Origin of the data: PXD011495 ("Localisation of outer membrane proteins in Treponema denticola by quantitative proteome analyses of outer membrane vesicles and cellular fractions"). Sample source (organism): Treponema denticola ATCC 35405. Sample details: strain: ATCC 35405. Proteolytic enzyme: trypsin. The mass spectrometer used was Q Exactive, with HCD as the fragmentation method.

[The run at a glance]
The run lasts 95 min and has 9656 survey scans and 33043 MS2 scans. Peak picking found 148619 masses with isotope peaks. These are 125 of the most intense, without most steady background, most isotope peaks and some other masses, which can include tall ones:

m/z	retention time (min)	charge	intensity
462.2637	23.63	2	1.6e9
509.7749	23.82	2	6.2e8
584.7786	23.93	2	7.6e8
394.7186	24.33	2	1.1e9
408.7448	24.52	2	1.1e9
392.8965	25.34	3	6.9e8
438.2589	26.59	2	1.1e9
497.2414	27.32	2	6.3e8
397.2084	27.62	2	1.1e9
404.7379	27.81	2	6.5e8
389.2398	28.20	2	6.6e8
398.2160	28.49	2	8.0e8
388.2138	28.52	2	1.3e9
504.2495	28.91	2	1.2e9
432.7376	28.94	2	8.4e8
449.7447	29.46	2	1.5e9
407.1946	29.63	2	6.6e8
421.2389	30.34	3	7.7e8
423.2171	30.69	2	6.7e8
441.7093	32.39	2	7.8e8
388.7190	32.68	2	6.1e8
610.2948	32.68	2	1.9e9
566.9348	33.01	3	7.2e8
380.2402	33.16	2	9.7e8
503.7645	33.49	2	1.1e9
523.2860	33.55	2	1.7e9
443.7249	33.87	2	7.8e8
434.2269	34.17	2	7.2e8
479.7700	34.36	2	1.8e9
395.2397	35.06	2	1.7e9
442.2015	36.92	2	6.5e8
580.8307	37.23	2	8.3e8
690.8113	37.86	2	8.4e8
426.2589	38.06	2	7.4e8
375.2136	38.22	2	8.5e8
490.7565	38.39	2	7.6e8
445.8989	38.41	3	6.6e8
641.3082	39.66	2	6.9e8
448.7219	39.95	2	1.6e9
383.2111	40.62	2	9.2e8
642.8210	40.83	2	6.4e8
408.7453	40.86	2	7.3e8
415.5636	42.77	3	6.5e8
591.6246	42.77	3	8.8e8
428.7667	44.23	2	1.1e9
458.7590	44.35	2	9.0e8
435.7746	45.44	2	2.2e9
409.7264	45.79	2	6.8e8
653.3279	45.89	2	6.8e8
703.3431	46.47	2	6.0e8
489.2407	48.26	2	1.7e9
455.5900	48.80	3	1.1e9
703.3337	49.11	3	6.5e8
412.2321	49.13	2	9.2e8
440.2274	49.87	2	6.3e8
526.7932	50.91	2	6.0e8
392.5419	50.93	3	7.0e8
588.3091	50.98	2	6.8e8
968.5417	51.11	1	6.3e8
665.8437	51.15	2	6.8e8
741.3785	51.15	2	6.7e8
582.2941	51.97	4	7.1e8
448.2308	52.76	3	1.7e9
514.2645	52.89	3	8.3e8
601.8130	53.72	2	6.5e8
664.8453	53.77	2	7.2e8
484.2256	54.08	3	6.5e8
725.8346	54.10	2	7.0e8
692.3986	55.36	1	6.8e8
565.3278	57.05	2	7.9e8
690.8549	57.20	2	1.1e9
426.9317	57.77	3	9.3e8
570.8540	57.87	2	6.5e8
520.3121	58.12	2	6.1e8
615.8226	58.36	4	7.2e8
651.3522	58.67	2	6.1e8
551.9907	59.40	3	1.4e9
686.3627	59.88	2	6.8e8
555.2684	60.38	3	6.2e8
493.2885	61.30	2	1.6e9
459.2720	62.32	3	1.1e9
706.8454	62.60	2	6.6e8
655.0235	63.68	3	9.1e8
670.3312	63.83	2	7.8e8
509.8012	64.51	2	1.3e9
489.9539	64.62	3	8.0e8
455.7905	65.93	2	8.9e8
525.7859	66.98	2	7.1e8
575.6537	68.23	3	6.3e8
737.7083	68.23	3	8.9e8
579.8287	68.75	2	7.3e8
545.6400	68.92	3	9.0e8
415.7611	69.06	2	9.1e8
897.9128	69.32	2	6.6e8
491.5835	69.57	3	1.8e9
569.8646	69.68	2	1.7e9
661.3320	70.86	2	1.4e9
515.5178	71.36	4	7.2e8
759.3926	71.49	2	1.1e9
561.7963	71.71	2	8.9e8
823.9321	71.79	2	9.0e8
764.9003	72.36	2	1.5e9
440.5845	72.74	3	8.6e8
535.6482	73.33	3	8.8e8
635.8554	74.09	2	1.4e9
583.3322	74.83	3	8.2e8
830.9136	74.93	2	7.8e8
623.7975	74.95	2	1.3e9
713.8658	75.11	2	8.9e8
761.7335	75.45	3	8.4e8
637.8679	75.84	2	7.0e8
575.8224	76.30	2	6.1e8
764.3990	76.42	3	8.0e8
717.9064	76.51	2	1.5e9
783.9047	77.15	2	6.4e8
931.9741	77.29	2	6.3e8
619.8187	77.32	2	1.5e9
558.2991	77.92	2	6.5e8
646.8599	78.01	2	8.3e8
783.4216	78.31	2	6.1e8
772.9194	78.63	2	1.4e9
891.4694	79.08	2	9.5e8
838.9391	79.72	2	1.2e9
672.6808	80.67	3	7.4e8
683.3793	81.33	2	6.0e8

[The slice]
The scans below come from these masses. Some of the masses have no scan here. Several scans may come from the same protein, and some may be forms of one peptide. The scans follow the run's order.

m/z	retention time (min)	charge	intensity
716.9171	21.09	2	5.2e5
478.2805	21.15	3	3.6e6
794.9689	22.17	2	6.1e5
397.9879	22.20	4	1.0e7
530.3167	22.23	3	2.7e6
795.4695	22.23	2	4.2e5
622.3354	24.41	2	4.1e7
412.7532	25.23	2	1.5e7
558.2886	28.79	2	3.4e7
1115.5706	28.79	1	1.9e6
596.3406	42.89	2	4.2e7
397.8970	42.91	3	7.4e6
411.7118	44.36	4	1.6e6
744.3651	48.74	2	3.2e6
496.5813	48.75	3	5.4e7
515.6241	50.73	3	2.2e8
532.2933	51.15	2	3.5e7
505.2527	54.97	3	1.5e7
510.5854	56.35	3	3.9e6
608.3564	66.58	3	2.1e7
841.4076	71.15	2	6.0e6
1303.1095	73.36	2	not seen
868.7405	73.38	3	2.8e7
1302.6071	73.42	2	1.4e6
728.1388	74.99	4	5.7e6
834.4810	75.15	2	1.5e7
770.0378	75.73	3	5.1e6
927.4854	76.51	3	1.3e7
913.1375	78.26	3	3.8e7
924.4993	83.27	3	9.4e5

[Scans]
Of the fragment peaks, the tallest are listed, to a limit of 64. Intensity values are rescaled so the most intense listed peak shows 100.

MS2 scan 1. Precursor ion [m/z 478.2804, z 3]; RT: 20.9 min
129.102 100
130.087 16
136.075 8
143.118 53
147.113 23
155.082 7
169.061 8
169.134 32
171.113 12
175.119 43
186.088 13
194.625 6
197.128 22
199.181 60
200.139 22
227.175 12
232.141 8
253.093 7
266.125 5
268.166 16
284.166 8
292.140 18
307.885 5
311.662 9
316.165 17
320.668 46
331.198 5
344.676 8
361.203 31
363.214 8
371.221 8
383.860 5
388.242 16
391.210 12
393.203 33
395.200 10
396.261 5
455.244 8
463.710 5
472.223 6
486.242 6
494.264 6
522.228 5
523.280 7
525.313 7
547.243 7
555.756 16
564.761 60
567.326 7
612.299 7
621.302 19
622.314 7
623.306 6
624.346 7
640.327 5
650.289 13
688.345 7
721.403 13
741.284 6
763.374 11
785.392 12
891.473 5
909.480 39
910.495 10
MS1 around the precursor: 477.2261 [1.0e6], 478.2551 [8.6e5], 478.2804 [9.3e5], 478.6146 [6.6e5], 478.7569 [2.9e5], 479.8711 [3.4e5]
Rank 1: KPVAKPGTEHQIK
Confidence: 90%
Protein: Glutamate synthase (NADPH), homotetrameric (gltA, Q73QN6)
Annotated peaks: 147.113 (y1); 525.313 (y4); 909.480 (y8); 455.244 (y8^2); 396.261 (b4); 129.102 (y1-H2O); 130.087 (y1-NH3); 891.473 (y8-H2O)

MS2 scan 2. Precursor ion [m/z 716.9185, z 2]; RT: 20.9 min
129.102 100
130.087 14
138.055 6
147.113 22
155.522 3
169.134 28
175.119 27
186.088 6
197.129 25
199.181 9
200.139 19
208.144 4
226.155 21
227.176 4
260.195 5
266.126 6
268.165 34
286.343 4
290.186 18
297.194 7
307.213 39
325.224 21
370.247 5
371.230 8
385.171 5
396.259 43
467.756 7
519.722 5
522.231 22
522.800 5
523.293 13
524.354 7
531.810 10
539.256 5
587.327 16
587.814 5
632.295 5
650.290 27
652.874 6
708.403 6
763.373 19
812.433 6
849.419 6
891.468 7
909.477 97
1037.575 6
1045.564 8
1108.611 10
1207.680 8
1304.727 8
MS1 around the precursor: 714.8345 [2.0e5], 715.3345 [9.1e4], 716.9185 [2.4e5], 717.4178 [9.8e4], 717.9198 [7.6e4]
Same neutral mass as scan 1, at another charge and at about the same time. Recurring here: scan 1's b4, y1 and y8.
Rank 1: KPVAKPGTEHQIK
Confidence: 99%
Protein: Glutamate synthase (NADPH), homotetrameric (gltA, Q73QN6)
Annotated peaks: 147.113 (y1); 260.195 (y2); 812.433 (y7); 909.477 (y8); 1037.575 (y9); 1108.611 (y10); 1207.680 (y11); 1304.727 (y12); 652.874 (y12^2); 226.155 (b2); 325.224 (b3); 396.259 (b4); 524.354 (b5); 1045.564 (b10); 523.293 (b10^2); 587.327 (b11^2); 129.102 (y1-H2O); 130.087 (y1-NH3); 370.247 (y3-H2O); 371.230 (y3-NH3); 891.468 (y8-H2O); 208.144 (b2-H2O); 307.213 (b3-H2O); 708.403 (parent-NH3^2); 169.134 (int. PV-CO); 197.129 (int. PV); 200.139 (int. AK); 266.126 (int. HQ); 268.165 (int. PVA); 297.194 (int. AKP); 385.171 (int. PGTE); 522.231 (int. PGTEH); 650.290 (int. PGTEHQ)

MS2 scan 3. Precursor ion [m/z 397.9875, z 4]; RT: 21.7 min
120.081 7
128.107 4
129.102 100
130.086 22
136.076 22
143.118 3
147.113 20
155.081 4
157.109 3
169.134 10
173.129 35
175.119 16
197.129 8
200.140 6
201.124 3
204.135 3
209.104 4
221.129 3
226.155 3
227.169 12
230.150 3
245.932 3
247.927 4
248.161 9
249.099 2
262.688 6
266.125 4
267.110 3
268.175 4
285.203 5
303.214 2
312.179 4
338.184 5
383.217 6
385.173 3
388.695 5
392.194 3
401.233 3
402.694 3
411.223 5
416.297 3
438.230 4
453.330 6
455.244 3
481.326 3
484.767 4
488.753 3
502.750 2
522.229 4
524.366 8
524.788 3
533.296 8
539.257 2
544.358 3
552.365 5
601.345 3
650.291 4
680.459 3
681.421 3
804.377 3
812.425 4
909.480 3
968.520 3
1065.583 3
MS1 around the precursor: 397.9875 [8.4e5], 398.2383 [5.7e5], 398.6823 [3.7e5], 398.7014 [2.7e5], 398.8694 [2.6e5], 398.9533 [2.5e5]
Compared with scan 2, this peptide measures about 156.10 Da heavier. Shared peaks include scan 2's y1, y7 and y8. Moved by the same mass, divided by the ion's charge: that scan's b3 to 481.326 (b4 here), b4 to 552.365 (b5 here), b5 to 680.459 (b6 here), b10^2 to 601.345 (b11^2 here).
Rank 1: RKPVAKPGTEHQIK
Confidence: 99%
Protein: Glutamate synthase (NADPH), homotetrameric (gltA, Q73QN6)
Annotated peaks: 147.113 (y1); 812.425 (y7); 909.480 (y8); 455.244 (y8^2); 285.203 (b2); 481.326 (b4); 552.365 (b5); 680.459 (b6); 601.345 (b11^2); 401.233 (b11^3); 129.102 (y1-H2O); 130.086 (y1-NH3); 268.175 (b2-NH3); 453.330 (a4); 524.366 (a5)

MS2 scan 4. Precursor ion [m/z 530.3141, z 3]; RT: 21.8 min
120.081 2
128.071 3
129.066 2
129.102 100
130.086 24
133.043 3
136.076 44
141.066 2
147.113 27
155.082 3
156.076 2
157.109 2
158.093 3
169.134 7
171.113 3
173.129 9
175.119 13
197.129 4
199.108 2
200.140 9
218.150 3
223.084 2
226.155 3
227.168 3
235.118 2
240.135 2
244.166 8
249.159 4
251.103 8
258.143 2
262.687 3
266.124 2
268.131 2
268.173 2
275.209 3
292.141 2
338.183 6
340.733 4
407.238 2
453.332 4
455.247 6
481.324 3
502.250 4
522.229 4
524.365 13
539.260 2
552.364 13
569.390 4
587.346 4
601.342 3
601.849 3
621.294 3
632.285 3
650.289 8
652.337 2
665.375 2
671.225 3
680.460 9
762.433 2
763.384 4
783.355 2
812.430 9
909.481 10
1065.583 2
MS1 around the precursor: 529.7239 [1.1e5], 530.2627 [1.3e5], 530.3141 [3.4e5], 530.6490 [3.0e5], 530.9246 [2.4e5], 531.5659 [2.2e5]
Same neutral mass as scan 3, in a different charge state and at about the same time. The peaks in common include that scan's b4, b5, b6, b11^2, y1, y7, y8 and y8^2.
Rank 1: RKPVAKPGTEHQIK
Confidence: 99%
Protein: Glutamate synthase (NADPH), homotetrameric (gltA, Q73QN6)
Annotated peaks: 147.113 (y1); 812.430 (y7); 909.481 (y8); 455.247 (y8^2); 481.324 (b4); 552.364 (b5); 680.460 (b6); 340.733 (b6^2); 601.342 (b11^2); 665.375 (b12^2); 129.102 (y1-H2O); 130.086 (y1-NH3); 453.332 (a4); 524.365 (a5); 522.229 (int. PGTEH); 650.289 (int. PGTEHQ); 601.849 (b11^2 M+1)

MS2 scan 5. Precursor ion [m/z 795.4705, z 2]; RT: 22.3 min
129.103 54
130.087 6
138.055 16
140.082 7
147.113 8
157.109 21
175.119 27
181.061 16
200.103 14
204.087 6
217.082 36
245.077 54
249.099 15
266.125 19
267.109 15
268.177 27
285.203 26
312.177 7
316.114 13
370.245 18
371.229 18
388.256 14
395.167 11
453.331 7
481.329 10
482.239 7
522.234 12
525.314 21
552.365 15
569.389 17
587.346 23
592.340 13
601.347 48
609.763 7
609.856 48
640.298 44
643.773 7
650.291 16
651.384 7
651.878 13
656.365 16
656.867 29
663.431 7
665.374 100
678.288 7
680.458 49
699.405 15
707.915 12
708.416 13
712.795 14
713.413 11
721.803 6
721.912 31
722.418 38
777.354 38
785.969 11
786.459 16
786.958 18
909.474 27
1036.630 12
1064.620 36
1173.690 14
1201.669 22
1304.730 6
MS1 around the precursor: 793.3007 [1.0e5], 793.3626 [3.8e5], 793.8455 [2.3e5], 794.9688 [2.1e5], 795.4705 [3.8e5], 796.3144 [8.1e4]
Rank 1: RKPVAKPGTEHQIK with an M+1 precursor
Confidence: 99%
Protein: Glutamate synthase (NADPH), homotetrameric (gltA, Q73QN6)
Annotated peaks: 147.113 (y1); 388.256 (y3); 525.314 (y4); 909.474 (y8); 1304.730 (y12); 285.203 (b2); 481.329 (b4); 552.365 (b5); 680.458 (b6); 1064.620 (b10); 1201.669 (b11); 601.347 (b11^2); 665.374 (b12^2); 721.912 (b13^2); 129.103 (y1-H2O); 130.087 (y1-NH3); 370.245 (y3-H2O); 371.229 (y3-NH3); 707.915 (y13-H2O^2); 708.416 (y13-NH3^2); 268.177 (b2-NH3); 663.431 (b6-NH3); 592.340 (b11-H2O^2); 656.365 (b12-H2O^2); 656.867 (b12-NH3^2); 713.413 (b13-NH3^2); 453.331 (a4); 1036.630 (a10); 1173.690 (a11); 785.969 (parent-H2O^2); 786.459 (parent-NH3^2); 249.099 (int. EH-H2O); 266.125 (int. HQ); 267.109 (int. EH); 395.167 (int. EHQ); 522.234 (int. PGTEH); 650.291 (int. PGTEHQ); 722.418 (b13^2 M+1); 786.958 (parent-NH3^2 M+1)

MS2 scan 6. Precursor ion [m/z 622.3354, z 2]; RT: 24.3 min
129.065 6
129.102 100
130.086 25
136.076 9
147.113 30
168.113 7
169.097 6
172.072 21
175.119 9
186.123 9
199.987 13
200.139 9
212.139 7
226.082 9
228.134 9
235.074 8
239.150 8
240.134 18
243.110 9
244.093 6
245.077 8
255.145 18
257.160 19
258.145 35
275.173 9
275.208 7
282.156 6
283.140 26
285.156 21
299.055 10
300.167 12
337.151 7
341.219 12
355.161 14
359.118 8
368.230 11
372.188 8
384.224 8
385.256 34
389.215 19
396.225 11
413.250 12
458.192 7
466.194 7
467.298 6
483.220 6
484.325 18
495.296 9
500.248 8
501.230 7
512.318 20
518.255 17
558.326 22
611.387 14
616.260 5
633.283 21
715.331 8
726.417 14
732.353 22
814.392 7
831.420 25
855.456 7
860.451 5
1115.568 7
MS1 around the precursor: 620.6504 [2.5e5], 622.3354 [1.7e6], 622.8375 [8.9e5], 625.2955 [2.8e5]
Rank 1: KGNIVVDENQK
Confidence: 99%
Protein: Glutamate synthase (NADPH), homotetrameric (gltA, Q73QN6)
Annotated peaks: 147.113 (y1); 275.173 (y2); 389.215 (y3); 518.255 (y4); 633.283 (y5); 732.353 (y6); 831.420 (y7); 1115.568 (y10); 186.123 (b2); 300.167 (b3); 413.250 (b4); 512.318 (b5); 611.387 (b6); 726.417 (b7); 855.456 (b8); 129.102 (y1-H2O); 130.086 (y1-NH3); 257.160 (y2-H2O); 258.145 (y2-NH3); 372.188 (y3-NH3); 500.248 (y4-H2O); 501.230 (y4-NH3); 616.260 (y5-NH3); 715.331 (y6-NH3); 814.392 (y7-NH3); 168.113 (b2-H2O); 169.097 (b2-NH3); 282.156 (b3-H2O); 283.140 (b3-NH3); 396.225 (b4-NH3); 495.296 (b5-NH3); 385.256 (a4); 484.325 (a5); 172.072 (int. GN); 200.139 (int. NI-CO); 226.082 (int. EN-H2O); 228.134 (int. NI); 243.110 (int. NQ); 244.093 (int. EN); 245.077 (int. DE); 285.156 (int. GNI); 359.118 (int. DEN); 384.224 (int. GNIV)

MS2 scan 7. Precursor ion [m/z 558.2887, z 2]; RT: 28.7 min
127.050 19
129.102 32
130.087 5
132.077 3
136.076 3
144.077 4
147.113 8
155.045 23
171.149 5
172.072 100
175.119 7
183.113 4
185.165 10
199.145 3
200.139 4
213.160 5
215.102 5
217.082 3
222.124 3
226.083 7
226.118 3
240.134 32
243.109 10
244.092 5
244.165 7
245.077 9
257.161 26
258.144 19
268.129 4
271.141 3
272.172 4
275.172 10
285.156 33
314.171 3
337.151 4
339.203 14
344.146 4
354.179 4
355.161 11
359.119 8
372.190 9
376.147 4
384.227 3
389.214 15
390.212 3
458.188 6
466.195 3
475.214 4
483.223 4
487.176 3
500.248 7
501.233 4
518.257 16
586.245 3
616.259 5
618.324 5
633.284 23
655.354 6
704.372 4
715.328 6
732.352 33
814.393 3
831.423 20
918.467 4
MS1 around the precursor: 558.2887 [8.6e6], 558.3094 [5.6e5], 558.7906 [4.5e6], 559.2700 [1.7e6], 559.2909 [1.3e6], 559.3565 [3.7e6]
Against scan 6, this peptide measures about 128.09 Da lighter. Recurring here: scan 6's y1, y2, y3, y4, y5, y6 and y7. Shifted by that mass: scan 6's b3 to 172.072 (b2 here), b4 to 285.156 (b3 here), b5 to 384.227 (b4 here).
Rank 1: GNIVVDENQK
Confidence: 99%
Protein: Glutamate synthase (NADPH), homotetrameric (gltA, Q73QN6)
Annotated peaks: 147.113 (y1); 275.172 (y2); 389.214 (y3); 518.257 (y4); 633.284 (y5); 732.352 (y6); 831.423 (y7); 172.072 (b2); 285.156 (b3); 384.227 (b4); 129.102 (y1-H2O); 130.087 (y1-NH3); 258.144 (y2-NH3); 372.190 (y3-NH3); 500.248 (y4-H2O); 501.233 (y4-NH3); 616.259 (y5-NH3); 715.328 (y6-NH3); 814.393 (y7-NH3); 155.045 (b2-NH3); 268.129 (b3-NH3); 144.077 (a2); 257.161 (a3); 171.149 (int. VV-CO); 185.165 (int. IV-CO); 199.145 (int. VV); 213.160 (int. IV); 215.102 (int. VD); 217.082 (int. DE-CO); 226.083 (int. EN-H2O); 243.109 (int. NQ); 244.092 (int. EN); 245.077 (int. DE); 314.171 (int. VVD); 344.146 (int. VDE); 359.119 (int. DEN); 458.188 (int. VDEN); 487.176 (int. DENQ)

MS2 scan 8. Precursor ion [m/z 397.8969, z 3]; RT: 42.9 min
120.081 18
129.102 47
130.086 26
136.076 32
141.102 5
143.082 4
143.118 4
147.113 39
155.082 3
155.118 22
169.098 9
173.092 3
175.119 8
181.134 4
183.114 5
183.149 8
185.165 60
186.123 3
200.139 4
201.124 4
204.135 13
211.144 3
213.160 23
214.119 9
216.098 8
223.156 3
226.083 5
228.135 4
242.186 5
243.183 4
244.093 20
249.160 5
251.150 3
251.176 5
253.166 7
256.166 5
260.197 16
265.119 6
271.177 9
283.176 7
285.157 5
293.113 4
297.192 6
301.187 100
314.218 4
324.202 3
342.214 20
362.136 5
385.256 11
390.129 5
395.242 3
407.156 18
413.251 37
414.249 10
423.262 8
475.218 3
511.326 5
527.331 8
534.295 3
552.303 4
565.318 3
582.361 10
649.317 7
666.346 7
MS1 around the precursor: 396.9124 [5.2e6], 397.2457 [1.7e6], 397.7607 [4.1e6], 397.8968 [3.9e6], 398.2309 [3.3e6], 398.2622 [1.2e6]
Rank 1: KAAAAINEYLK
Confidence: 99%
Protein: Glutamate synthase (NADPH), homotetrameric (gltA, Q73QN6)
Annotated peaks: 147.113 (y1); 260.197 (y2); 423.262 (y3); 552.303 (y4); 666.346 (y5); 200.139 (b2); 271.177 (b3); 342.214 (b4); 413.251 (b5); 129.102 (y1-H2O); 130.086 (y1-NH3); 242.186 (y2-H2O); 534.295 (y4-H2O); 649.317 (y5-NH3); 183.114 (b2-NH3); 253.166 (b3-H2O); 324.202 (b4-H2O); 395.242 (b5-H2O); 243.183 (a3); 314.218 (a4); 385.256 (a5); 214.119 (int. AAA); 256.166 (int. AAI); 285.157 (int. AAAA); 407.156 (int. NEY); 136.076 (Y immonium)

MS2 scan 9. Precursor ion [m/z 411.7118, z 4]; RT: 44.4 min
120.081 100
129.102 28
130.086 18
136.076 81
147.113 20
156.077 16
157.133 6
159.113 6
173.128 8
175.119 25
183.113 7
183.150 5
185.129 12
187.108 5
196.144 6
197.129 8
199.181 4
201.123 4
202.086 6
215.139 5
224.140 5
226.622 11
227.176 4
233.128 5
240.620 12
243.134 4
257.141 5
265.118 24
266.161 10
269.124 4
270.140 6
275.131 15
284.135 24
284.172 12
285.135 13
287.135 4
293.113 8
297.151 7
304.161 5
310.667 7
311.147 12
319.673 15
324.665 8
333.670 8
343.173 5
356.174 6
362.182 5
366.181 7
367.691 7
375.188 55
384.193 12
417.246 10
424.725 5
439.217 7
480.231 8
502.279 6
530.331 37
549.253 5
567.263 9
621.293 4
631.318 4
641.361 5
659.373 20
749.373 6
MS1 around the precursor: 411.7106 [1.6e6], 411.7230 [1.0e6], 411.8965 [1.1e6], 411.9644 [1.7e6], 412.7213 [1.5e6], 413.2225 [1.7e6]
Rank 1: REGHSVTVFEAFHK
Confidence: 99%
Protein: Glutamate synthase (NADPH), homotetrameric (gltA, Q73QN6)
Annotated peaks: 147.113 (y1); 284.172 (y2); 502.279 (y4); 631.318 (y5); 343.173 (b3); 480.231 (b4); 240.620 (b4^2); 567.263 (b5); 284.135 (b5^2); 333.670 (b6^2); 384.193 (b7^2); 749.373 (b13^2); 129.102 (y1-H2O); 130.086 (y1-NH3); 266.161 (y2-H2O); 269.124 (b2-NH3); 549.253 (b5-H2O); 275.131 (b5-H2O^2); 324.665 (b6-H2O^2); 375.188 (b7-H2O^2); 424.725 (b8-H2O^2); 159.113 (int. SV-CO); 173.128 (int. VT-CO); 183.113 (int. VT-H2O); 187.108 (int. SV); 201.123 (int. VT); 257.141 (int. FH-CO); 285.135 (int. FH); 356.174 (int. AFH); 120.081 (F immonium)

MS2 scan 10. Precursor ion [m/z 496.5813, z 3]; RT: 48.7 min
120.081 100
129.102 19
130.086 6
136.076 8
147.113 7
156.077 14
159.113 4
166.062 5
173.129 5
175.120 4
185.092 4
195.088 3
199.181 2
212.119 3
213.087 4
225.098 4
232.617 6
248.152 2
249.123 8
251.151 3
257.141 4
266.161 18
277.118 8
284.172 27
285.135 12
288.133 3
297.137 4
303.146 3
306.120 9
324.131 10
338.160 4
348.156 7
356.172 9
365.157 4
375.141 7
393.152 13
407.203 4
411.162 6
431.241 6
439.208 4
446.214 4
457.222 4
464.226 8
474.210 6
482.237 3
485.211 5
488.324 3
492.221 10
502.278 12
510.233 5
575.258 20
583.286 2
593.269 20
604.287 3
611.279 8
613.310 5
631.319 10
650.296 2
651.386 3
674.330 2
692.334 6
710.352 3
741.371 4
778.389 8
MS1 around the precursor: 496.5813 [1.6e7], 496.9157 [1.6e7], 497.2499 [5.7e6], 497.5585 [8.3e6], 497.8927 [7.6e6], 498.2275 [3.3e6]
Relative to scan 9, the neutral mass is about 156.10 Da lighter. Shared peaks include that scan's y1, y2, y4 and y5. Moved by the same mass: scan 9's b4 to 324.131 (b3 here), b5 to 411.162 (b4 here).
Rank 1: EGHSVTVFEAFHK
Confidence: 99%
Protein: Glutamate synthase (NADPH), homotetrameric (gltA, Q73QN6)
Annotated peaks: 147.113 (y1); 284.172 (y2); 431.241 (y3); 502.278 (y4); 631.319 (y5); 778.389 (y6); 324.131 (b3); 411.162 (b4); 510.233 (b5); 611.279 (b6); 710.352 (b7); 129.102 (y1-H2O); 130.086 (y1-NH3); 266.161 (y2-H2O); 613.310 (y5-H2O); 306.120 (b3-H2O); 393.152 (b4-H2O); 492.221 (b5-H2O); 593.269 (b6-H2O); 297.137 (b6-H2O^2); 692.334 (b7-H2O); 482.237 (a5); 583.286 (a6); 195.088 (int. GH); 225.098 (int. HS); 249.123 (int. FE-CO); 257.141 (int. FH-CO); 277.118 (int. FE); 285.135 (int. FH); 348.156 (int. FEA); 356.172 (int. AFH); 485.211 (int. EAFH); 120.081 (F immonium)

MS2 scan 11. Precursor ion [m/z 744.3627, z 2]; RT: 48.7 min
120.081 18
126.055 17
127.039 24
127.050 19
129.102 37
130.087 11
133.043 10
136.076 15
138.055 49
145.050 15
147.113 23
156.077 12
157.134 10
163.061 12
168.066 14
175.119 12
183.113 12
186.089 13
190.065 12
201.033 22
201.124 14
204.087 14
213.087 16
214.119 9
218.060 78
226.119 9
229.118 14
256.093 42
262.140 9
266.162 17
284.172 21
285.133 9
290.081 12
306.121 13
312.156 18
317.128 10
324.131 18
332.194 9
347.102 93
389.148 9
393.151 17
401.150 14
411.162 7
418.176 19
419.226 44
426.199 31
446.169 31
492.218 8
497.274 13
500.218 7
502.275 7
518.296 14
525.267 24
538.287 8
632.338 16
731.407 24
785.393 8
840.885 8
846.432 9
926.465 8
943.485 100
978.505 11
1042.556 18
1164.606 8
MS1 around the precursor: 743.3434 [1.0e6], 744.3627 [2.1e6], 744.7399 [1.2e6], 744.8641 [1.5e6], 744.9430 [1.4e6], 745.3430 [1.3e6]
The same neutral mass as scan 10, at another charge and at about the same time. The peaks in common include that scan's b3, b4, y1, y2 and y4.
Rank 1: EGHSVTVFEAFHK
Confidence: 90%
Protein: Glutamate synthase (NADPH), homotetrameric (gltA, Q73QN6)
Annotated peaks: 147.113 (y1); 284.172 (y2); 502.275 (y4); 978.505 (y8); 1164.606 (y10); 324.131 (b3); 411.162 (b4); 129.102 (y1-H2O); 130.087 (y1-NH3); 266.162 (y2-H2O); 306.121 (b3-H2O); 393.151 (b4-H2O); 492.218 (b5-H2O); 120.081 (F immonium)

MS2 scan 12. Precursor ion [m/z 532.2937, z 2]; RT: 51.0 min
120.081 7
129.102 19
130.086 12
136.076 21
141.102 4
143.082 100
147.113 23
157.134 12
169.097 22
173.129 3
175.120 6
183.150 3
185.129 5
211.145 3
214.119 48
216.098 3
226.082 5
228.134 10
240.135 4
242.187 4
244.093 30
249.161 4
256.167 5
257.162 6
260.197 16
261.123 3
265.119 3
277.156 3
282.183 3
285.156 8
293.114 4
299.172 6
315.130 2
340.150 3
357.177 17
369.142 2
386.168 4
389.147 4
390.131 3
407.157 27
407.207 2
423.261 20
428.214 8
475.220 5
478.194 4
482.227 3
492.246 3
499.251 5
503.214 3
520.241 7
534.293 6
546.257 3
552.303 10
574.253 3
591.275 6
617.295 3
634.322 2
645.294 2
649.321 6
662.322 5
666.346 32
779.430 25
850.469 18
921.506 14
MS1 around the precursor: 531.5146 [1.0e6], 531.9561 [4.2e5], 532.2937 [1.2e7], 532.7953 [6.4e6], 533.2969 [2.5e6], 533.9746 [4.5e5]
Relative to scan 8, the neutral mass is about 128.10 Da lighter. Shared peaks include that scan's y1, y2, y3, y4 and y5. Shifted by that mass: that scan's b3 to 143.082 (b2 here), b4 to 214.119 (b3 here), b5 to 285.156 (b4 here).
Rank 1: AAAAINEYLK
Confidence: 99%
Protein: Glutamate synthase (NADPH), homotetrameric (gltA, Q73QN6)
Annotated peaks: 147.113 (y1); 260.197 (y2); 423.261 (y3); 552.303 (y4); 666.346 (y5); 779.430 (y6); 850.469 (y7); 921.506 (y8); 143.082 (b2); 214.119 (b3); 285.156 (b4); 129.102 (y1-H2O); 130.086 (y1-NH3); 242.187 (y2-H2O); 534.293 (y4-H2O); 649.321 (y5-NH3); 257.162 (a4); 157.134 (int. AI-CO); 185.129 (int. AI); 216.098 (int. NE-CO); 226.082 (int. NE-H2O); 228.134 (int. IN); 244.093 (int. NE); 249.161 (int. YL-CO); 256.167 (int. AAI); 265.119 (int. EY-CO); 277.156 (int. YL); 293.114 (int. EY); 299.172 (int. AIN); 357.177 (int. INE); 389.147 (int. NEY-H2O); 407.157 (int. NEY); 428.214 (int. AINE); 520.241 (int. INEY); 136.076 (Y immonium)

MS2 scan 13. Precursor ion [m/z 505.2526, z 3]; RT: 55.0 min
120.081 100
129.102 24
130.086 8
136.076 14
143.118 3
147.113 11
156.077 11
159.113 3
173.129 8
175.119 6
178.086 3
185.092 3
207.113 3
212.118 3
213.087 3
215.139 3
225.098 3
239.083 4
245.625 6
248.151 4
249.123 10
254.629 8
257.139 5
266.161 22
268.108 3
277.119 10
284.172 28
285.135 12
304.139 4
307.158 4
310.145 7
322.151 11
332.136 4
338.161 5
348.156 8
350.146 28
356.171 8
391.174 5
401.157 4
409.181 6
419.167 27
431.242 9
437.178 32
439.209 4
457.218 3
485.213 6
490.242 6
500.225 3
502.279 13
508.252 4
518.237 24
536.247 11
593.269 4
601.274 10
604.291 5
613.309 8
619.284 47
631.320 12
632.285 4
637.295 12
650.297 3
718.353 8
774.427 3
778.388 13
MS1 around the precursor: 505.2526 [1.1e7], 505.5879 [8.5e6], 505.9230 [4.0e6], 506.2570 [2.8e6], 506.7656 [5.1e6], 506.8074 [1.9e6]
Relative to scan 10, the neutral mass is about 26.01 Da heavier. Recurring here: scan 10's y1, y2, y3, y4, y5 and y6. Shifted by that mass: scan 10's b3 to 350.146, b4 to 437.178, b5 to 536.247, b6 to 637.295.
Rank 1: (+26)-EGHSVTVFEAFHK
Confidence: 90%
Protein: Glutamate synthase (NADPH), homotetrameric (gltA, Q73QN6)
Annotated peaks: 147.113 (y1); 284.172 (y2); 431.242 (y3); 502.279 (y4); 631.320 (y5); 778.388 (y6); 213.087 (b2); 350.146 (b3); 437.178 (b4); 536.247 (b5); 637.295 (b6); 129.102 (y1-H2O); 130.086 (y1-NH3); 266.161 (y2-H2O); 613.309 (y5-H2O); 307.158 (y5-H2O^2); 332.136 (b3-H2O); 419.167 (b4-H2O); 518.237 (b5-H2O); 619.284 (b6-H2O); 310.145 (b6-H2O^2); 718.353 (b7-H2O); 185.092 (a2); 322.151 (a3); 409.181 (a4); 508.252 (a5); 225.098 (int. HS); 249.123 (int. FE-CO); 257.139 (int. FH-CO); 277.119 (int. FE); 285.135 (int. FH); 348.156 (int. FEA); 356.171 (int. AFH); 485.213 (int. EAFH); 120.081 (F immonium)

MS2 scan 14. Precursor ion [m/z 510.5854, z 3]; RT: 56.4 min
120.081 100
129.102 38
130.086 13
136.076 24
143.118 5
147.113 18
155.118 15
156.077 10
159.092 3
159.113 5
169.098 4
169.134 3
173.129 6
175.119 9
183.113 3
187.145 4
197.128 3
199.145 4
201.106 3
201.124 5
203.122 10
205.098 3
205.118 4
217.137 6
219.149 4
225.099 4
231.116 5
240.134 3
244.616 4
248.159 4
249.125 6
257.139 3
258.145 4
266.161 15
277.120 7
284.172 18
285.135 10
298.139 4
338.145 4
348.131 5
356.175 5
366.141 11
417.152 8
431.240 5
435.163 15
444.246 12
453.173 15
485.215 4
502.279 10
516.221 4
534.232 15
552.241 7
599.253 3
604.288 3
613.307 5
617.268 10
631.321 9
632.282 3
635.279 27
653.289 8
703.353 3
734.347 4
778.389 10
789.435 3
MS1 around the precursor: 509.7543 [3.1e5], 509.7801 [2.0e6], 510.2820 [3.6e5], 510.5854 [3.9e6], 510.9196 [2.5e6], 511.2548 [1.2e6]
Against scan 10, this peptide measures about 42.01 Da heavier. Recurring here: scan 10's y1, y2, y3, y4, y5 and y6. Shifted by that mass: that scan's b3 to 366.141, b4 to 453.173, b5 to 552.241, b6 to 653.289.
Rank 1: (ac)-EGHSVTVFEAFHK
Confidence: 85%
Protein: Glutamate synthase (NADPH), homotetrameric (gltA, Q73QN6)
Annotated peaks: 147.113 (y1); 284.172 (y2); 431.240 (y3); 502.279 (y4); 631.321 (y5); 778.389 (y6); 366.141 (b3); 453.173 (b4); 552.241 (b5); 653.289 (b6); 129.102 (y1-H2O); 130.086 (y1-NH3); 266.161 (y2-H2O); 613.307 (y5-H2O); 348.131 (b3-H2O); 435.163 (b4-H2O); 534.232 (b5-H2O); 635.279 (b6-H2O); 734.347 (b7-H2O); 338.145 (a3); 173.129 (int. VT-CO); 183.113 (int. VT-H2O); 201.124 (int. VT); 225.099 (int. HS); 249.125 (int. FE-CO); 257.139 (int. FH-CO); 277.120 (int. FE); 285.135 (int. FH); 356.175 (int. AFH); 485.215 (int. EAFH); 120.081 (F immonium)

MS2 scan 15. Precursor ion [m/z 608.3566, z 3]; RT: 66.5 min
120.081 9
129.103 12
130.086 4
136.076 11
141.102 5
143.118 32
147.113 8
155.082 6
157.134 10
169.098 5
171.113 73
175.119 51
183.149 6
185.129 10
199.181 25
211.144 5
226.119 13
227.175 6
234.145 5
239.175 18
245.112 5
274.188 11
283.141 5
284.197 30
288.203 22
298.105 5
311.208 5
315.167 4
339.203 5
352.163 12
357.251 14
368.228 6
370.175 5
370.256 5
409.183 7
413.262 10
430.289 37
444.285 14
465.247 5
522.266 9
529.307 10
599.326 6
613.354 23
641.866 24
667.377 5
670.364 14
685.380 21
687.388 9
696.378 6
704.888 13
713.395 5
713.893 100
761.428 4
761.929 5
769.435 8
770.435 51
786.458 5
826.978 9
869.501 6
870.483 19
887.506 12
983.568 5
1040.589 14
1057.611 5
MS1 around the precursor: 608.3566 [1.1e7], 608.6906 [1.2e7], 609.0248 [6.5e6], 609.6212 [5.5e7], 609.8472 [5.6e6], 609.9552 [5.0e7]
Rank 1: VAIIGSGPAGLTVAADVRR
Confidence: 99%
Protein: Glutamate synthase (NADPH), homotetrameric (gltA, Q73QN6)
Annotated peaks: 175.119 (y1); 430.289 (y3); 687.388 (y6); 786.458 (y7); 887.506 (y8); 1057.611 (y10); 529.307 (y10^2); 613.354 (y12^2); 641.866 (y13^2); 685.380 (y14^2); 713.893 (y15^2); 770.435 (y16^2); 826.978 (y17^2); 171.113 (b2); 284.197 (b3); 413.262 (y3-NH3); 599.326 (y5-NH3); 670.364 (y6-NH3); 769.435 (y7-NH3); 869.501 (y8-H2O); 870.483 (y8-NH3); 983.568 (y9-NH3); 1040.589 (y10-NH3); 704.888 (y15-H2O^2); 761.428 (y16-H2O^2); 761.929 (y16-NH3^2); 143.118 (a2); 141.102 (int. PA-CO); 155.082 (int. GP); 157.134 (int. AI-CO); 169.098 (int. PA); 185.129 (int. AI); 199.181 (int. II-CO); 226.119 (int. GPA); 227.175 (int. II); 283.141 (int. GPAG); 315.167 (int. IGSG); 339.203 (int. PAGL)

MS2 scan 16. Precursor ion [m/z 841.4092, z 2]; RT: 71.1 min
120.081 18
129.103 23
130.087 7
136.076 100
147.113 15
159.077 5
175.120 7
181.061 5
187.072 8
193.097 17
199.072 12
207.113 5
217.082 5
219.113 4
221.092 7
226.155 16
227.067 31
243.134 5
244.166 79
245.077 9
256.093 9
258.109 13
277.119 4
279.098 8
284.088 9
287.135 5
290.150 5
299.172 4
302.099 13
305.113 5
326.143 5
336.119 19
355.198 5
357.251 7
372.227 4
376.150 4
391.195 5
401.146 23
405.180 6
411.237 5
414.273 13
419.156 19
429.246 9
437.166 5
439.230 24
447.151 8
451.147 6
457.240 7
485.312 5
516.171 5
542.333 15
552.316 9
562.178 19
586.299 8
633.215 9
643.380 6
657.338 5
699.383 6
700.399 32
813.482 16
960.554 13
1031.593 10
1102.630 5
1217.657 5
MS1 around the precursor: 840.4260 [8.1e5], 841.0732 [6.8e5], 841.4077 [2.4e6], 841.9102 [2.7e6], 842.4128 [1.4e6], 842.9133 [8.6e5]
Rank 1: EDGYDAAFIGTGAGLPK
Confidence: 99%
Protein: Glutamate synthase (NADPH), homotetrameric (gltA, Q73QN6)
Annotated peaks: 147.113 (y1); 244.166 (y2); 357.251 (y3); 414.273 (y4); 485.312 (y5); 542.333 (y6); 643.380 (y7); 700.399 (y8); 813.482 (y9); 960.554 (y10); 1031.593 (y11); 1102.630 (y12); 1217.657 (y13); 245.077 (b2); 302.099 (b3); 129.103 (y1-H2O); 130.087 (y1-NH3); 226.155 (y2-H2O); 227.067 (b2-H2O); 284.088 (b3-H2O); 447.151 (b4-H2O); 562.178 (b5-H2O); 633.215 (b6-H2O); 217.082 (a2); 159.077 (int. GT); 187.072 (int. DA); 193.097 (int. GY-CO); 219.113 (int. AF); 221.092 (int. GY); 258.109 (int. DAA); 279.098 (int. YD); 287.135 (int. GTGA); 290.150 (int. AAF); 299.172 (int. GAGL); 336.119 (int. DGY); 405.180 (int. DAAF); 451.147 (int. DGYD); 120.081 (F immonium); 136.076 (Y immonium)

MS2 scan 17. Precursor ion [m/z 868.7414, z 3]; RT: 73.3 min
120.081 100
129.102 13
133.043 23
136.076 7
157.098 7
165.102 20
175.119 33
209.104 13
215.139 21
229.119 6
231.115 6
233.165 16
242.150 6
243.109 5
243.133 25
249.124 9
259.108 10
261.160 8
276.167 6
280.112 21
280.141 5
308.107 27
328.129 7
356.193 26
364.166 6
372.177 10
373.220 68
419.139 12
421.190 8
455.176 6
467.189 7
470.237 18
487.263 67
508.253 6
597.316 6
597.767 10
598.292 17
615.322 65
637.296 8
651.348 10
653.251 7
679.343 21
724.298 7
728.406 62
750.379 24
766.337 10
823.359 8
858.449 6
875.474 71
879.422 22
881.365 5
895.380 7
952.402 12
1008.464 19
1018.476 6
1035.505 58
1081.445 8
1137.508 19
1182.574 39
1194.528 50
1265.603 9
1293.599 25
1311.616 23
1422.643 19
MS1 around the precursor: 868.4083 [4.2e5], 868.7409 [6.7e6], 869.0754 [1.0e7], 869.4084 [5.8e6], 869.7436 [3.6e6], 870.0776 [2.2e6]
Rank 1: IEEVAHAEEEGVEFC(cam)FLQNPTR
Confidence: 99%
Protein: Glutamate synthase (NADPH), homotetrameric (gltA, Q73QN6)
Annotated peaks: 175.119 (y1); 276.167 (y2); 373.220 (y3); 487.263 (y4); 615.322 (y5); 728.406 (y6); 875.474 (y7); 1035.505 (y8); 1182.574 (y9); 1311.616 (y10); 243.133 (b2); 372.177 (b3); 679.343 (b6); 750.379 (b7); 879.422 (b8); 1008.464 (b9); 1137.508 (b10); 1194.528 (b11); 597.767 (b11^2); 1293.599 (b12); 1422.643 (b13); 356.193 (y3-NH3); 470.237 (y4-NH3); 597.316 (y5-H2O); 598.292 (y5-NH3); 858.449 (y7-NH3); 1018.476 (y8-NH3); 215.139 (a2); 651.348 (a6); 1265.603 (a12); 129.102 (int. GV-CO); 157.098 (int. GV); 209.104 (int. AH); 229.119 (int. EV); 233.165 (int. FL-CO); 242.150 (int. LQ); 243.109 (int. QN); 261.160 (int. FL); 280.112 (int. FC(cam)-CO); 280.141 (int. AHA); 308.107 (int. FC(cam)); 421.190 (int. C(cam)FL); 455.176 (int. FC(cam)F); 467.189 (int. HAEE); 120.081 (F immonium); 133.043 (C(cam) immonium)

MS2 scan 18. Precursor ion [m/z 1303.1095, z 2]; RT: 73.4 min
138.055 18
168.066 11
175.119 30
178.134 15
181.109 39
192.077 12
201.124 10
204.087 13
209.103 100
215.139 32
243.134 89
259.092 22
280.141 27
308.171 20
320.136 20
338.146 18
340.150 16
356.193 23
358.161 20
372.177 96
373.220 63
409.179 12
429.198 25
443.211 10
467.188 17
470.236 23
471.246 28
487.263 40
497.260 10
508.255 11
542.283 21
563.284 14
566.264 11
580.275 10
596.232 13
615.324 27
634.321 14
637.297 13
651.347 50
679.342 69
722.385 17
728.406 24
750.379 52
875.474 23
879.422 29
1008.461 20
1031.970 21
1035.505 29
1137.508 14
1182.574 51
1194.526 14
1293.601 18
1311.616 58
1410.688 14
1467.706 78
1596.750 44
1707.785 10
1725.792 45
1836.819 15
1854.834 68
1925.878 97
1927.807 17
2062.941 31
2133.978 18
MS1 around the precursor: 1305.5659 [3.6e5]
Rank 1: IEEVAHAEEEGVEFC(cam)FLQNPTR with an M+1 precursor
Confidence: 99%
Protein: Glutamate synthase (NADPH), homotetrameric (gltA, Q73QN6)
Annotated peaks: 175.119 (y1); 373.220 (y3); 487.263 (y4); 615.324 (y5); 728.406 (y6); 875.474 (y7); 1035.505 (y8); 1182.574 (y9); 1311.616 (y10); 1410.688 (y11); 1467.706 (y12); 1596.750 (y13); 1725.792 (y14); 1854.834 (y15); 1925.878 (y16); 2062.941 (y17); 1031.970 (y17^2); 2133.978 (y18); 243.134 (b2); 372.177 (b3); 471.246 (b4); 542.283 (b5); 679.342 (b6); 750.379 (b7); 879.422 (b8); 1008.461 (b9); 1137.508 (b10); 1194.526 (b11); 1293.601 (b12); 356.193 (y3-NH3); 470.236 (y4-NH3); 1707.785 (y14-H2O); 1836.819 (y15-H2O); 215.139 (a2); 651.347 (a6); 722.385 (a7); 181.109 (int. AH-CO); 209.103 (int. AH); 259.092 (int. EE); 280.141 (int. AHA); 308.171 (int. VAH); 320.136 (int. HAE-H2O); 338.146 (int. HAE); 340.150 (int. EEV-H2O); 358.161 (int. EEV); 429.198 (int. EEVA); 467.188 (int. HAEE)

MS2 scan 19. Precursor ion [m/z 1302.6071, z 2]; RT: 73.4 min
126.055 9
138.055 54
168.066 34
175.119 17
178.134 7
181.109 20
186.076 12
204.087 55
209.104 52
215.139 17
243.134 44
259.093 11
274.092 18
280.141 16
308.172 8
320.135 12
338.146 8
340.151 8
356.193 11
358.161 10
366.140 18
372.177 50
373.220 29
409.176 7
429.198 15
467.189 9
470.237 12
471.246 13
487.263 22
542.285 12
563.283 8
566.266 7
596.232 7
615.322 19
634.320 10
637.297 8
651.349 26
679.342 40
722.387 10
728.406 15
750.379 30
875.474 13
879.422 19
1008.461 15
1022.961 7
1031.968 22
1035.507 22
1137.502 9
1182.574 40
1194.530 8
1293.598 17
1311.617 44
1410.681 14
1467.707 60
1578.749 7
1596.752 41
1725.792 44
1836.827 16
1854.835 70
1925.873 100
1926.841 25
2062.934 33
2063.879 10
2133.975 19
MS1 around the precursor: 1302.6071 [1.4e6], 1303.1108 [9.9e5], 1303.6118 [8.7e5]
Same neutral mass as scan 17, in a different charge state and at about the same time. The peaks in common include scan 17's y3, y4, y5, y6, y7, y8, y9 and y10.
Rank 1: IEEVAHAEEEGVEFC(cam)FLQNPTR
Confidence: 99%
Protein: Glutamate synthase (NADPH), homotetrameric (gltA, Q73QN6)
Annotated peaks: 175.119 (y1); 373.220 (y3); 487.263 (y4); 615.322 (y5); 728.406 (y6); 875.474 (y7); 1035.507 (y8); 1182.574 (y9); 1311.617 (y10); 1410.681 (y11); 1467.707 (y12); 1596.752 (y13); 1725.792 (y14); 1854.835 (y15); 1925.873 (y16); 2062.934 (y17); 1031.968 (y17^2); 2133.975 (y18); 243.134 (b2); 372.177 (b3); 471.246 (b4); 542.285 (b5); 679.342 (b6); 750.379 (b7); 879.422 (b8); 1008.461 (b9); 1137.502 (b10); 1194.530 (b11); 1293.598 (b12); 356.193 (y3-NH3); 470.237 (y4-NH3); 1578.749 (y13-H2O); 1836.827 (y15-H2O); 1022.961 (y17-H2O^2); 215.139 (a2); 651.349 (a6); 722.387 (a7); 181.109 (int. AH-CO); 209.104 (int. AH); 259.093 (int. EE); 280.141 (int. AHA); 308.172 (int. VAH); 320.135 (int. HAE-H2O); 338.146 (int. HAE); 340.151 (int. EEV-H2O); 358.161 (int. EEV); 429.198 (int. EEVA); 467.189 (int. HAEE)

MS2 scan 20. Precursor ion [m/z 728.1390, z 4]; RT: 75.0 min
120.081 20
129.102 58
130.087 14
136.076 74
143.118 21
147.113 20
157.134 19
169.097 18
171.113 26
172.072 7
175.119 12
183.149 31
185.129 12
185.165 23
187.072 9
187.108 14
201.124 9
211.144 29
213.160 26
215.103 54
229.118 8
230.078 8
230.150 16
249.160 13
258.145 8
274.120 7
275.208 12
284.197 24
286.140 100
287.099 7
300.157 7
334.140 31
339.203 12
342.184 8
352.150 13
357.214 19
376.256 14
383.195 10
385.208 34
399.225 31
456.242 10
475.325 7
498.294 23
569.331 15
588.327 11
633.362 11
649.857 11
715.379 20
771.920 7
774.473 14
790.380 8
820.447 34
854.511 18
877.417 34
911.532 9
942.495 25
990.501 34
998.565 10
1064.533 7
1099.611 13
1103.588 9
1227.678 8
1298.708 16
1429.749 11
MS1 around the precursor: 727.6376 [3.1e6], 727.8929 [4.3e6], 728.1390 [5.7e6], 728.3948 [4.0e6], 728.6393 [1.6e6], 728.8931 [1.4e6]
Rank 1: VDAVIVALGNDSNPLMAQTSHGLEVTKK with an M+2 precursor
Confidence: 90%
Protein: Glutamate synthase (NADPH), homotetrameric (gltA, Q73QN6)
Annotated peaks: 147.113 (y1); 275.208 (y2); 376.256 (y3); 475.325 (y4); 774.473 (y7); 911.532 (y8); 998.565 (y9); 1099.611 (y10); 1227.678 (y11); 1298.708 (y12); 649.857 (y12^2); 1429.749 (y13); 715.379 (y13^2); 771.920 (y14^2); 820.447 (y15^2); 215.103 (b2); 286.140 (b3); 385.208 (b4); 498.294 (b5); 129.102 (y1-H2O); 130.087 (y1-NH3); 187.108 (a2); 258.145 (a3); 357.214 (a4); 284.197 (int. AVI); 287.099 (int. GND); 300.157 (int. GLE); 342.184 (int. PLM); 399.225 (int. DAVI)

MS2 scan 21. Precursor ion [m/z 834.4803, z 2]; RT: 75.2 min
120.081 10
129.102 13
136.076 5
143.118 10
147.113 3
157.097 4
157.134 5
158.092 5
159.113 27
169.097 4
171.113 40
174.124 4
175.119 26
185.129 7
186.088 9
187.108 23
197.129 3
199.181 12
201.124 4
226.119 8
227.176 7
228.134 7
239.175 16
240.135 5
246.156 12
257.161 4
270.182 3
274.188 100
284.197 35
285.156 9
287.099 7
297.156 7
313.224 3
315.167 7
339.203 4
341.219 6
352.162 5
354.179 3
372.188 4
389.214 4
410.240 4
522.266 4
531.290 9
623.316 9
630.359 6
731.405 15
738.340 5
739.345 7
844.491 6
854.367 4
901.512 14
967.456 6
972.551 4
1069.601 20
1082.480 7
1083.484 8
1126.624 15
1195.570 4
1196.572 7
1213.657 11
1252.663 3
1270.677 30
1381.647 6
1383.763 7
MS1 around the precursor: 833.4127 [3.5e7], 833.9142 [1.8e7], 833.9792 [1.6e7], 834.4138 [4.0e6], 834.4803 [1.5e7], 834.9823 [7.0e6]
Rank 1: VAIIGSGPAGLTVAADVR with an M+1 precursor
Confidence: 99%
Protein: Glutamate synthase (NADPH), homotetrameric (gltA, Q73QN6)
Annotated peaks: 175.119 (y1); 274.188 (y2); 389.214 (y3); 531.290 (y5); 630.359 (y6); 731.405 (y7); 844.491 (y8); 901.512 (y9); 972.551 (y10); 1069.601 (y11); 1126.624 (y12); 1213.657 (y13); 1270.677 (y14); 1383.763 (y15); 171.113 (b2); 284.197 (b3); 158.092 (y1-NH3); 257.161 (y2-NH3); 372.188 (y3-NH3); 1252.663 (y14-H2O); 143.118 (a2); 157.134 (int. AI-CO); 169.097 (int. PA); 185.129 (int. AI); 199.181 (int. II-CO); 201.124 (int. TV); 226.119 (int. GPA); 227.176 (int. II); 315.167 (int. IGSG); 339.203 (int. PAGL)

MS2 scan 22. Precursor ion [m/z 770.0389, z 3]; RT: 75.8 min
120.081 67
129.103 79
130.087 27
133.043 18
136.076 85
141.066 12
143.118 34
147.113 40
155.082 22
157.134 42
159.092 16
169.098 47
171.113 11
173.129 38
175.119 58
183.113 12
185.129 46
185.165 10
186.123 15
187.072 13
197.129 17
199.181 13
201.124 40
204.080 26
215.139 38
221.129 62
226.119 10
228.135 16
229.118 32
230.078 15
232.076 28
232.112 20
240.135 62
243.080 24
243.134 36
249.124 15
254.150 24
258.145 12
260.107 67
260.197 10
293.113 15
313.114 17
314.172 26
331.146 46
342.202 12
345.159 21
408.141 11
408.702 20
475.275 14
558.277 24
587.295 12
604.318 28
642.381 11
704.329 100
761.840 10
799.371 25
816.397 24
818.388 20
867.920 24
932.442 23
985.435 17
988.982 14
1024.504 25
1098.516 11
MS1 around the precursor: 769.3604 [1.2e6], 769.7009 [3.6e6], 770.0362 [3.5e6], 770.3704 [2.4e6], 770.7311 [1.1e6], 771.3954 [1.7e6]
Rank 1: VC(cam)AIEVLDYELGEPDESGRR with an M+1 precursor
Confidence: 99%
Protein: Glutamate synthase (NADPH), homotetrameric (gltA, Q73QN6)
Annotated peaks: 175.119 (y1); 475.275 (y4); 604.318 (y5); 816.397 (y7); 408.702 (y7^2); 558.277 (y10^2); 704.329 (y12^2); 761.840 (y13^2); 818.388 (y14^2); 867.920 (y15^2); 932.442 (y16^2); 988.982 (y17^2); 1024.504 (y18^2); 260.107 (b2); 331.146 (b3); 587.295 (y5-NH3); 799.371 (y7-NH3); 985.435 (y9-NH3); 1098.516 (y10-NH3); 232.112 (a2); 314.172 (int. AIE); 342.202 (int. IEV); 345.159 (int. C(cam)AI); 408.141 (int. DYE); 133.043 (C(cam) immonium); 136.076 (Y immonium)

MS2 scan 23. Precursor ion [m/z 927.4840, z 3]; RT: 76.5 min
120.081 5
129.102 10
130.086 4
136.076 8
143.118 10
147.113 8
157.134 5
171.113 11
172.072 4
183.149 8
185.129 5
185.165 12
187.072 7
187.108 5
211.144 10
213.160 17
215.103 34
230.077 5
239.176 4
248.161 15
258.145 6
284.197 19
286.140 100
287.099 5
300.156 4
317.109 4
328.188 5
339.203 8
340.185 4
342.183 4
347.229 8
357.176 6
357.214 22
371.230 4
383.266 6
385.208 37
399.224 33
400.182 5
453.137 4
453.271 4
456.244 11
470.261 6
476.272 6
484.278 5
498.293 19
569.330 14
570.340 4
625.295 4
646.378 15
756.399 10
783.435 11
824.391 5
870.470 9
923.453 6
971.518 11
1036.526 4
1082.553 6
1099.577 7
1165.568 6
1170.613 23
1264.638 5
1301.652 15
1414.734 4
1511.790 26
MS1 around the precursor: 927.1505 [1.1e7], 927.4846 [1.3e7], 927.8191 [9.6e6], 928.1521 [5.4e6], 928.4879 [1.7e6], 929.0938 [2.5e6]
Rank 1: VDAVIVALGNDSNPLMAQTSHGLEVTK with an M+1 precursor
Confidence: 98%
Protein: Glutamate synthase (NADPH), homotetrameric (gltA, Q73QN6)
Annotated peaks: 147.113 (y1); 248.161 (y2); 347.229 (y3); 476.272 (y4); 646.378 (y6); 783.435 (y7); 870.470 (y8); 971.518 (y9); 1099.577 (y10); 1170.613 (y11); 1301.652 (y12); 1414.734 (y13); 1511.790 (y14); 756.399 (y14^2); 215.103 (b2); 286.140 (b3); 385.208 (b4); 498.293 (b5); 129.102 (y1-H2O); 130.086 (y1-NH3); 1082.553 (y10-NH3); 187.108 (a2); 258.145 (a3); 357.214 (a4); 143.118 (int. AV-CO); 157.134 (int. AL-CO); 171.113 (int. AV); 172.072 (int. GN); 183.149 (int. PL-CO); 185.129 (int. AL); 185.165 (int. VI-CO); 187.072 (int. DA); 211.144 (int. PL); 213.160 (int. VI); 230.077 (int. ND); 284.197 (int. AVI); 287.099 (int. GND); 300.156 (int. GLE); 317.109 (int. NDS); 342.183 (int. PLM); 383.266 (int. AVIV); 399.224 (int. DAVI); 400.182 (int. LGND)

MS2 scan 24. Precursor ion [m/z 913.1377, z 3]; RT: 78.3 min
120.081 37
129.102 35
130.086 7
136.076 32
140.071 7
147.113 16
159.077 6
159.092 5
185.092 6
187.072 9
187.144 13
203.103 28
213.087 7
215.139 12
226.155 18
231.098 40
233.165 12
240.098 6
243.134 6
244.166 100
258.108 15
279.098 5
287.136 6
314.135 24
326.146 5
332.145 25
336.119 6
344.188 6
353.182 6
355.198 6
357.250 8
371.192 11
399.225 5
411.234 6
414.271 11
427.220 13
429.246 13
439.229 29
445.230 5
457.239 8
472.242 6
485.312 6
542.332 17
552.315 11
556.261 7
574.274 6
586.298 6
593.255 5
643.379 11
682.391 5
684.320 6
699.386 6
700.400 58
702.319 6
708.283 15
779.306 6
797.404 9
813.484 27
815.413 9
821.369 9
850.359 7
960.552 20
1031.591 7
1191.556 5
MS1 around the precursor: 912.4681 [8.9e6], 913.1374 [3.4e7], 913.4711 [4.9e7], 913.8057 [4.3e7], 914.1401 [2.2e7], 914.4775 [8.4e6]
Compared with scan 16, this peptide measures about 1055.59 Da heavier. Shared peaks include scan 16's y4, y5, y6, y7, y8, y9, y10 and y11.
Rank 1: TETLEQLLKEDGYDAAFIGTGAGLPK
Confidence: 99%
Protein: Glutamate synthase (NADPH), homotetrameric (gltA, Q73QN6)
Annotated peaks: 147.113 (y1); 244.166 (y2); 357.250 (y3); 414.271 (y4); 485.312 (y5); 542.332 (y6); 643.379 (y7); 700.400 (y8); 813.484 (y9); 960.552 (y10); 1031.591 (y11); 231.098 (b2); 332.145 (b3); 445.230 (b4); 574.274 (b5); 815.413 (b7); 129.102 (y1-H2O); 130.086 (y1-NH3); 226.155 (y2-H2O); 682.391 (y8-H2O); 213.087 (b2-H2O); 314.135 (b3-H2O); 427.220 (b4-H2O); 556.261 (b5-H2O); 684.320 (b6-H2O); 797.404 (b7-H2O); 203.103 (a2); 159.077 (int. GT); 187.072 (int. DA); 187.144 (int. TL-CO); 215.139 (int. TL); 240.098 (int. EQ-H2O); 243.134 (int. LE); 258.108 (int. EQ); 279.098 (int. YD); 287.136 (int. GTGA); 336.119 (int. DGY); 353.182 (int. LEQ-H2O); 371.192 (int. LEQ); 472.242 (int. TLEQ); 120.081 (F immonium); 136.076 (Y immonium)

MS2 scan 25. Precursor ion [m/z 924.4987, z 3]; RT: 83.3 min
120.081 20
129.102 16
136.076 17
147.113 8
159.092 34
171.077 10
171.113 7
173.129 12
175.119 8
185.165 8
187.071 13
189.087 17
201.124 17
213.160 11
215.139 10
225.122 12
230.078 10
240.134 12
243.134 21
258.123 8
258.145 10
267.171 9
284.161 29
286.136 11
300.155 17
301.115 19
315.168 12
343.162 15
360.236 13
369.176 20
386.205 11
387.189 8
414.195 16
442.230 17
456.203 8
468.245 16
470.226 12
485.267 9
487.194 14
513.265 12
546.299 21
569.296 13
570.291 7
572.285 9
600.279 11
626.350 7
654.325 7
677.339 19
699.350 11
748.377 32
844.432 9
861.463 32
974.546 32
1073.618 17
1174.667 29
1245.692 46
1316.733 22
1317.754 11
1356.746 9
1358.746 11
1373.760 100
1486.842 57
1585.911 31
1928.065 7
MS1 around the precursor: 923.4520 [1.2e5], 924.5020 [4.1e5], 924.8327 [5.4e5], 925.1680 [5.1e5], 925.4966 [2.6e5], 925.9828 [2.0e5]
Rank 1: TSIEGVWAGGDIVLGAATVILAMGEGRK
Confidence: 99%
Protein: Glutamate synthase (NADPH), homotetrameric (gltA, Q73QN6)
Annotated peaks: 147.113 (y1); 360.236 (y3); 546.299 (y5); 677.339 (y6); 748.377 (y7); 861.463 (y8); 974.546 (y9); 1073.618 (y10); 1174.667 (y11); 1245.692 (y12); 1316.733 (y13); 1373.760 (y14); 1486.842 (y15); 1585.911 (y16); 1928.065 (y20); 189.087 (b2); 129.102 (y1-H2O); 171.077 (b2-H2O); 284.161 (b3-H2O); 470.226 (b5-H2O); 569.296 (b6-H2O); 171.113 (int. LG); 173.129 (int. SI-CO); 185.165 (int. IV-CO); 187.071 (int. EG); 201.124 (int. SI); 213.160 (int. IV); 215.139 (int. IE-CO); 225.122 (int. IE-H2O); 230.078 (int. GGD); 243.134 (int. IE); 258.123 (int. WA); 300.155 (int. IEG); 301.115 (int. AGGD); 343.162 (int. GGDI); 387.189 (int. SIEG); 159.092 (W immonium)

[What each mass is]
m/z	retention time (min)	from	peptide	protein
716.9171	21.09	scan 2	KPVAKPGTEHQIK	gltA
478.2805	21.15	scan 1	KPVAKPGTEHQIK	gltA
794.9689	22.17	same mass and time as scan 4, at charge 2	RKPVAKPGTEHQIK	gltA
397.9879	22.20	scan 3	RKPVAKPGTEHQIK	gltA
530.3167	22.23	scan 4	RKPVAKPGTEHQIK	gltA
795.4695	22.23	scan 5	RKPVAKPGTEHQIK with an M+1 precursor	gltA
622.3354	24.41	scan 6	KGNIVVDENQK	gltA
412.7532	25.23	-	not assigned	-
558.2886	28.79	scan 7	GNIVVDENQK	gltA
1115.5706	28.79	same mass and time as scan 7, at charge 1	GNIVVDENQK	gltA
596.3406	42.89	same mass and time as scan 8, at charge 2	KAAAAINEYLK	gltA
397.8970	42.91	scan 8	KAAAAINEYLK	gltA
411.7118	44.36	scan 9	REGHSVTVFEAFHK	gltA
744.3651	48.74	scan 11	EGHSVTVFEAFHK	gltA
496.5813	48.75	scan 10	EGHSVTVFEAFHK	gltA
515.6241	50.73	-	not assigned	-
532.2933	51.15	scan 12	AAAAINEYLK	gltA
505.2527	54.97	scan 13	(+26)-EGHSVTVFEAFHK	gltA
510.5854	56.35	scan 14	(ac)-EGHSVTVFEAFHK	gltA
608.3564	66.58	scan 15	VAIIGSGPAGLTVAADVRR	gltA
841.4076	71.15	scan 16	EDGYDAAFIGTGAGLPK	gltA
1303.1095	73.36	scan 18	IEEVAHAEEEGVEFC(cam)FLQNPTR with an M+1 precursor	gltA
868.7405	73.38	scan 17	IEEVAHAEEEGVEFC(cam)FLQNPTR	gltA
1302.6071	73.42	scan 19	IEEVAHAEEEGVEFC(cam)FLQNPTR	gltA
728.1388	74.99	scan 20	VDAVIVALGNDSNPLMAQTSHGLEVTKK with an M+2 precursor	gltA
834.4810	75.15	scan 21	VAIIGSGPAGLTVAADVR with an M+1 precursor	gltA
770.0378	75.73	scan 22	VC(cam)AIEVLDYELGEPDESGRR with an M+1 precursor	gltA
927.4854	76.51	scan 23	VDAVIVALGNDSNPLMAQTSHGLEVTK with an M+1 precursor	gltA
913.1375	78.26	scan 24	TETLEQLLKEDGYDAAFIGTGAGLPK	gltA
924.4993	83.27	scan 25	TSIEGVWAGGDIVLGAATVILAMGEGRK	gltA

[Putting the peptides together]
- Scans 1, 2, 3, 4, 5, 6, 7, 8, 9, 10, 11, 12, 13, 14, 15, 16, 17, 18, 19, 20, 21, 22, 23, 24 and 25: 17 peptides of Glutamate synthase (NADPH), homotetrameric (gltA, Q73QN6). These scans cover residues 183-214, 256-281, 363-384 and 393-501 of its 503 residues.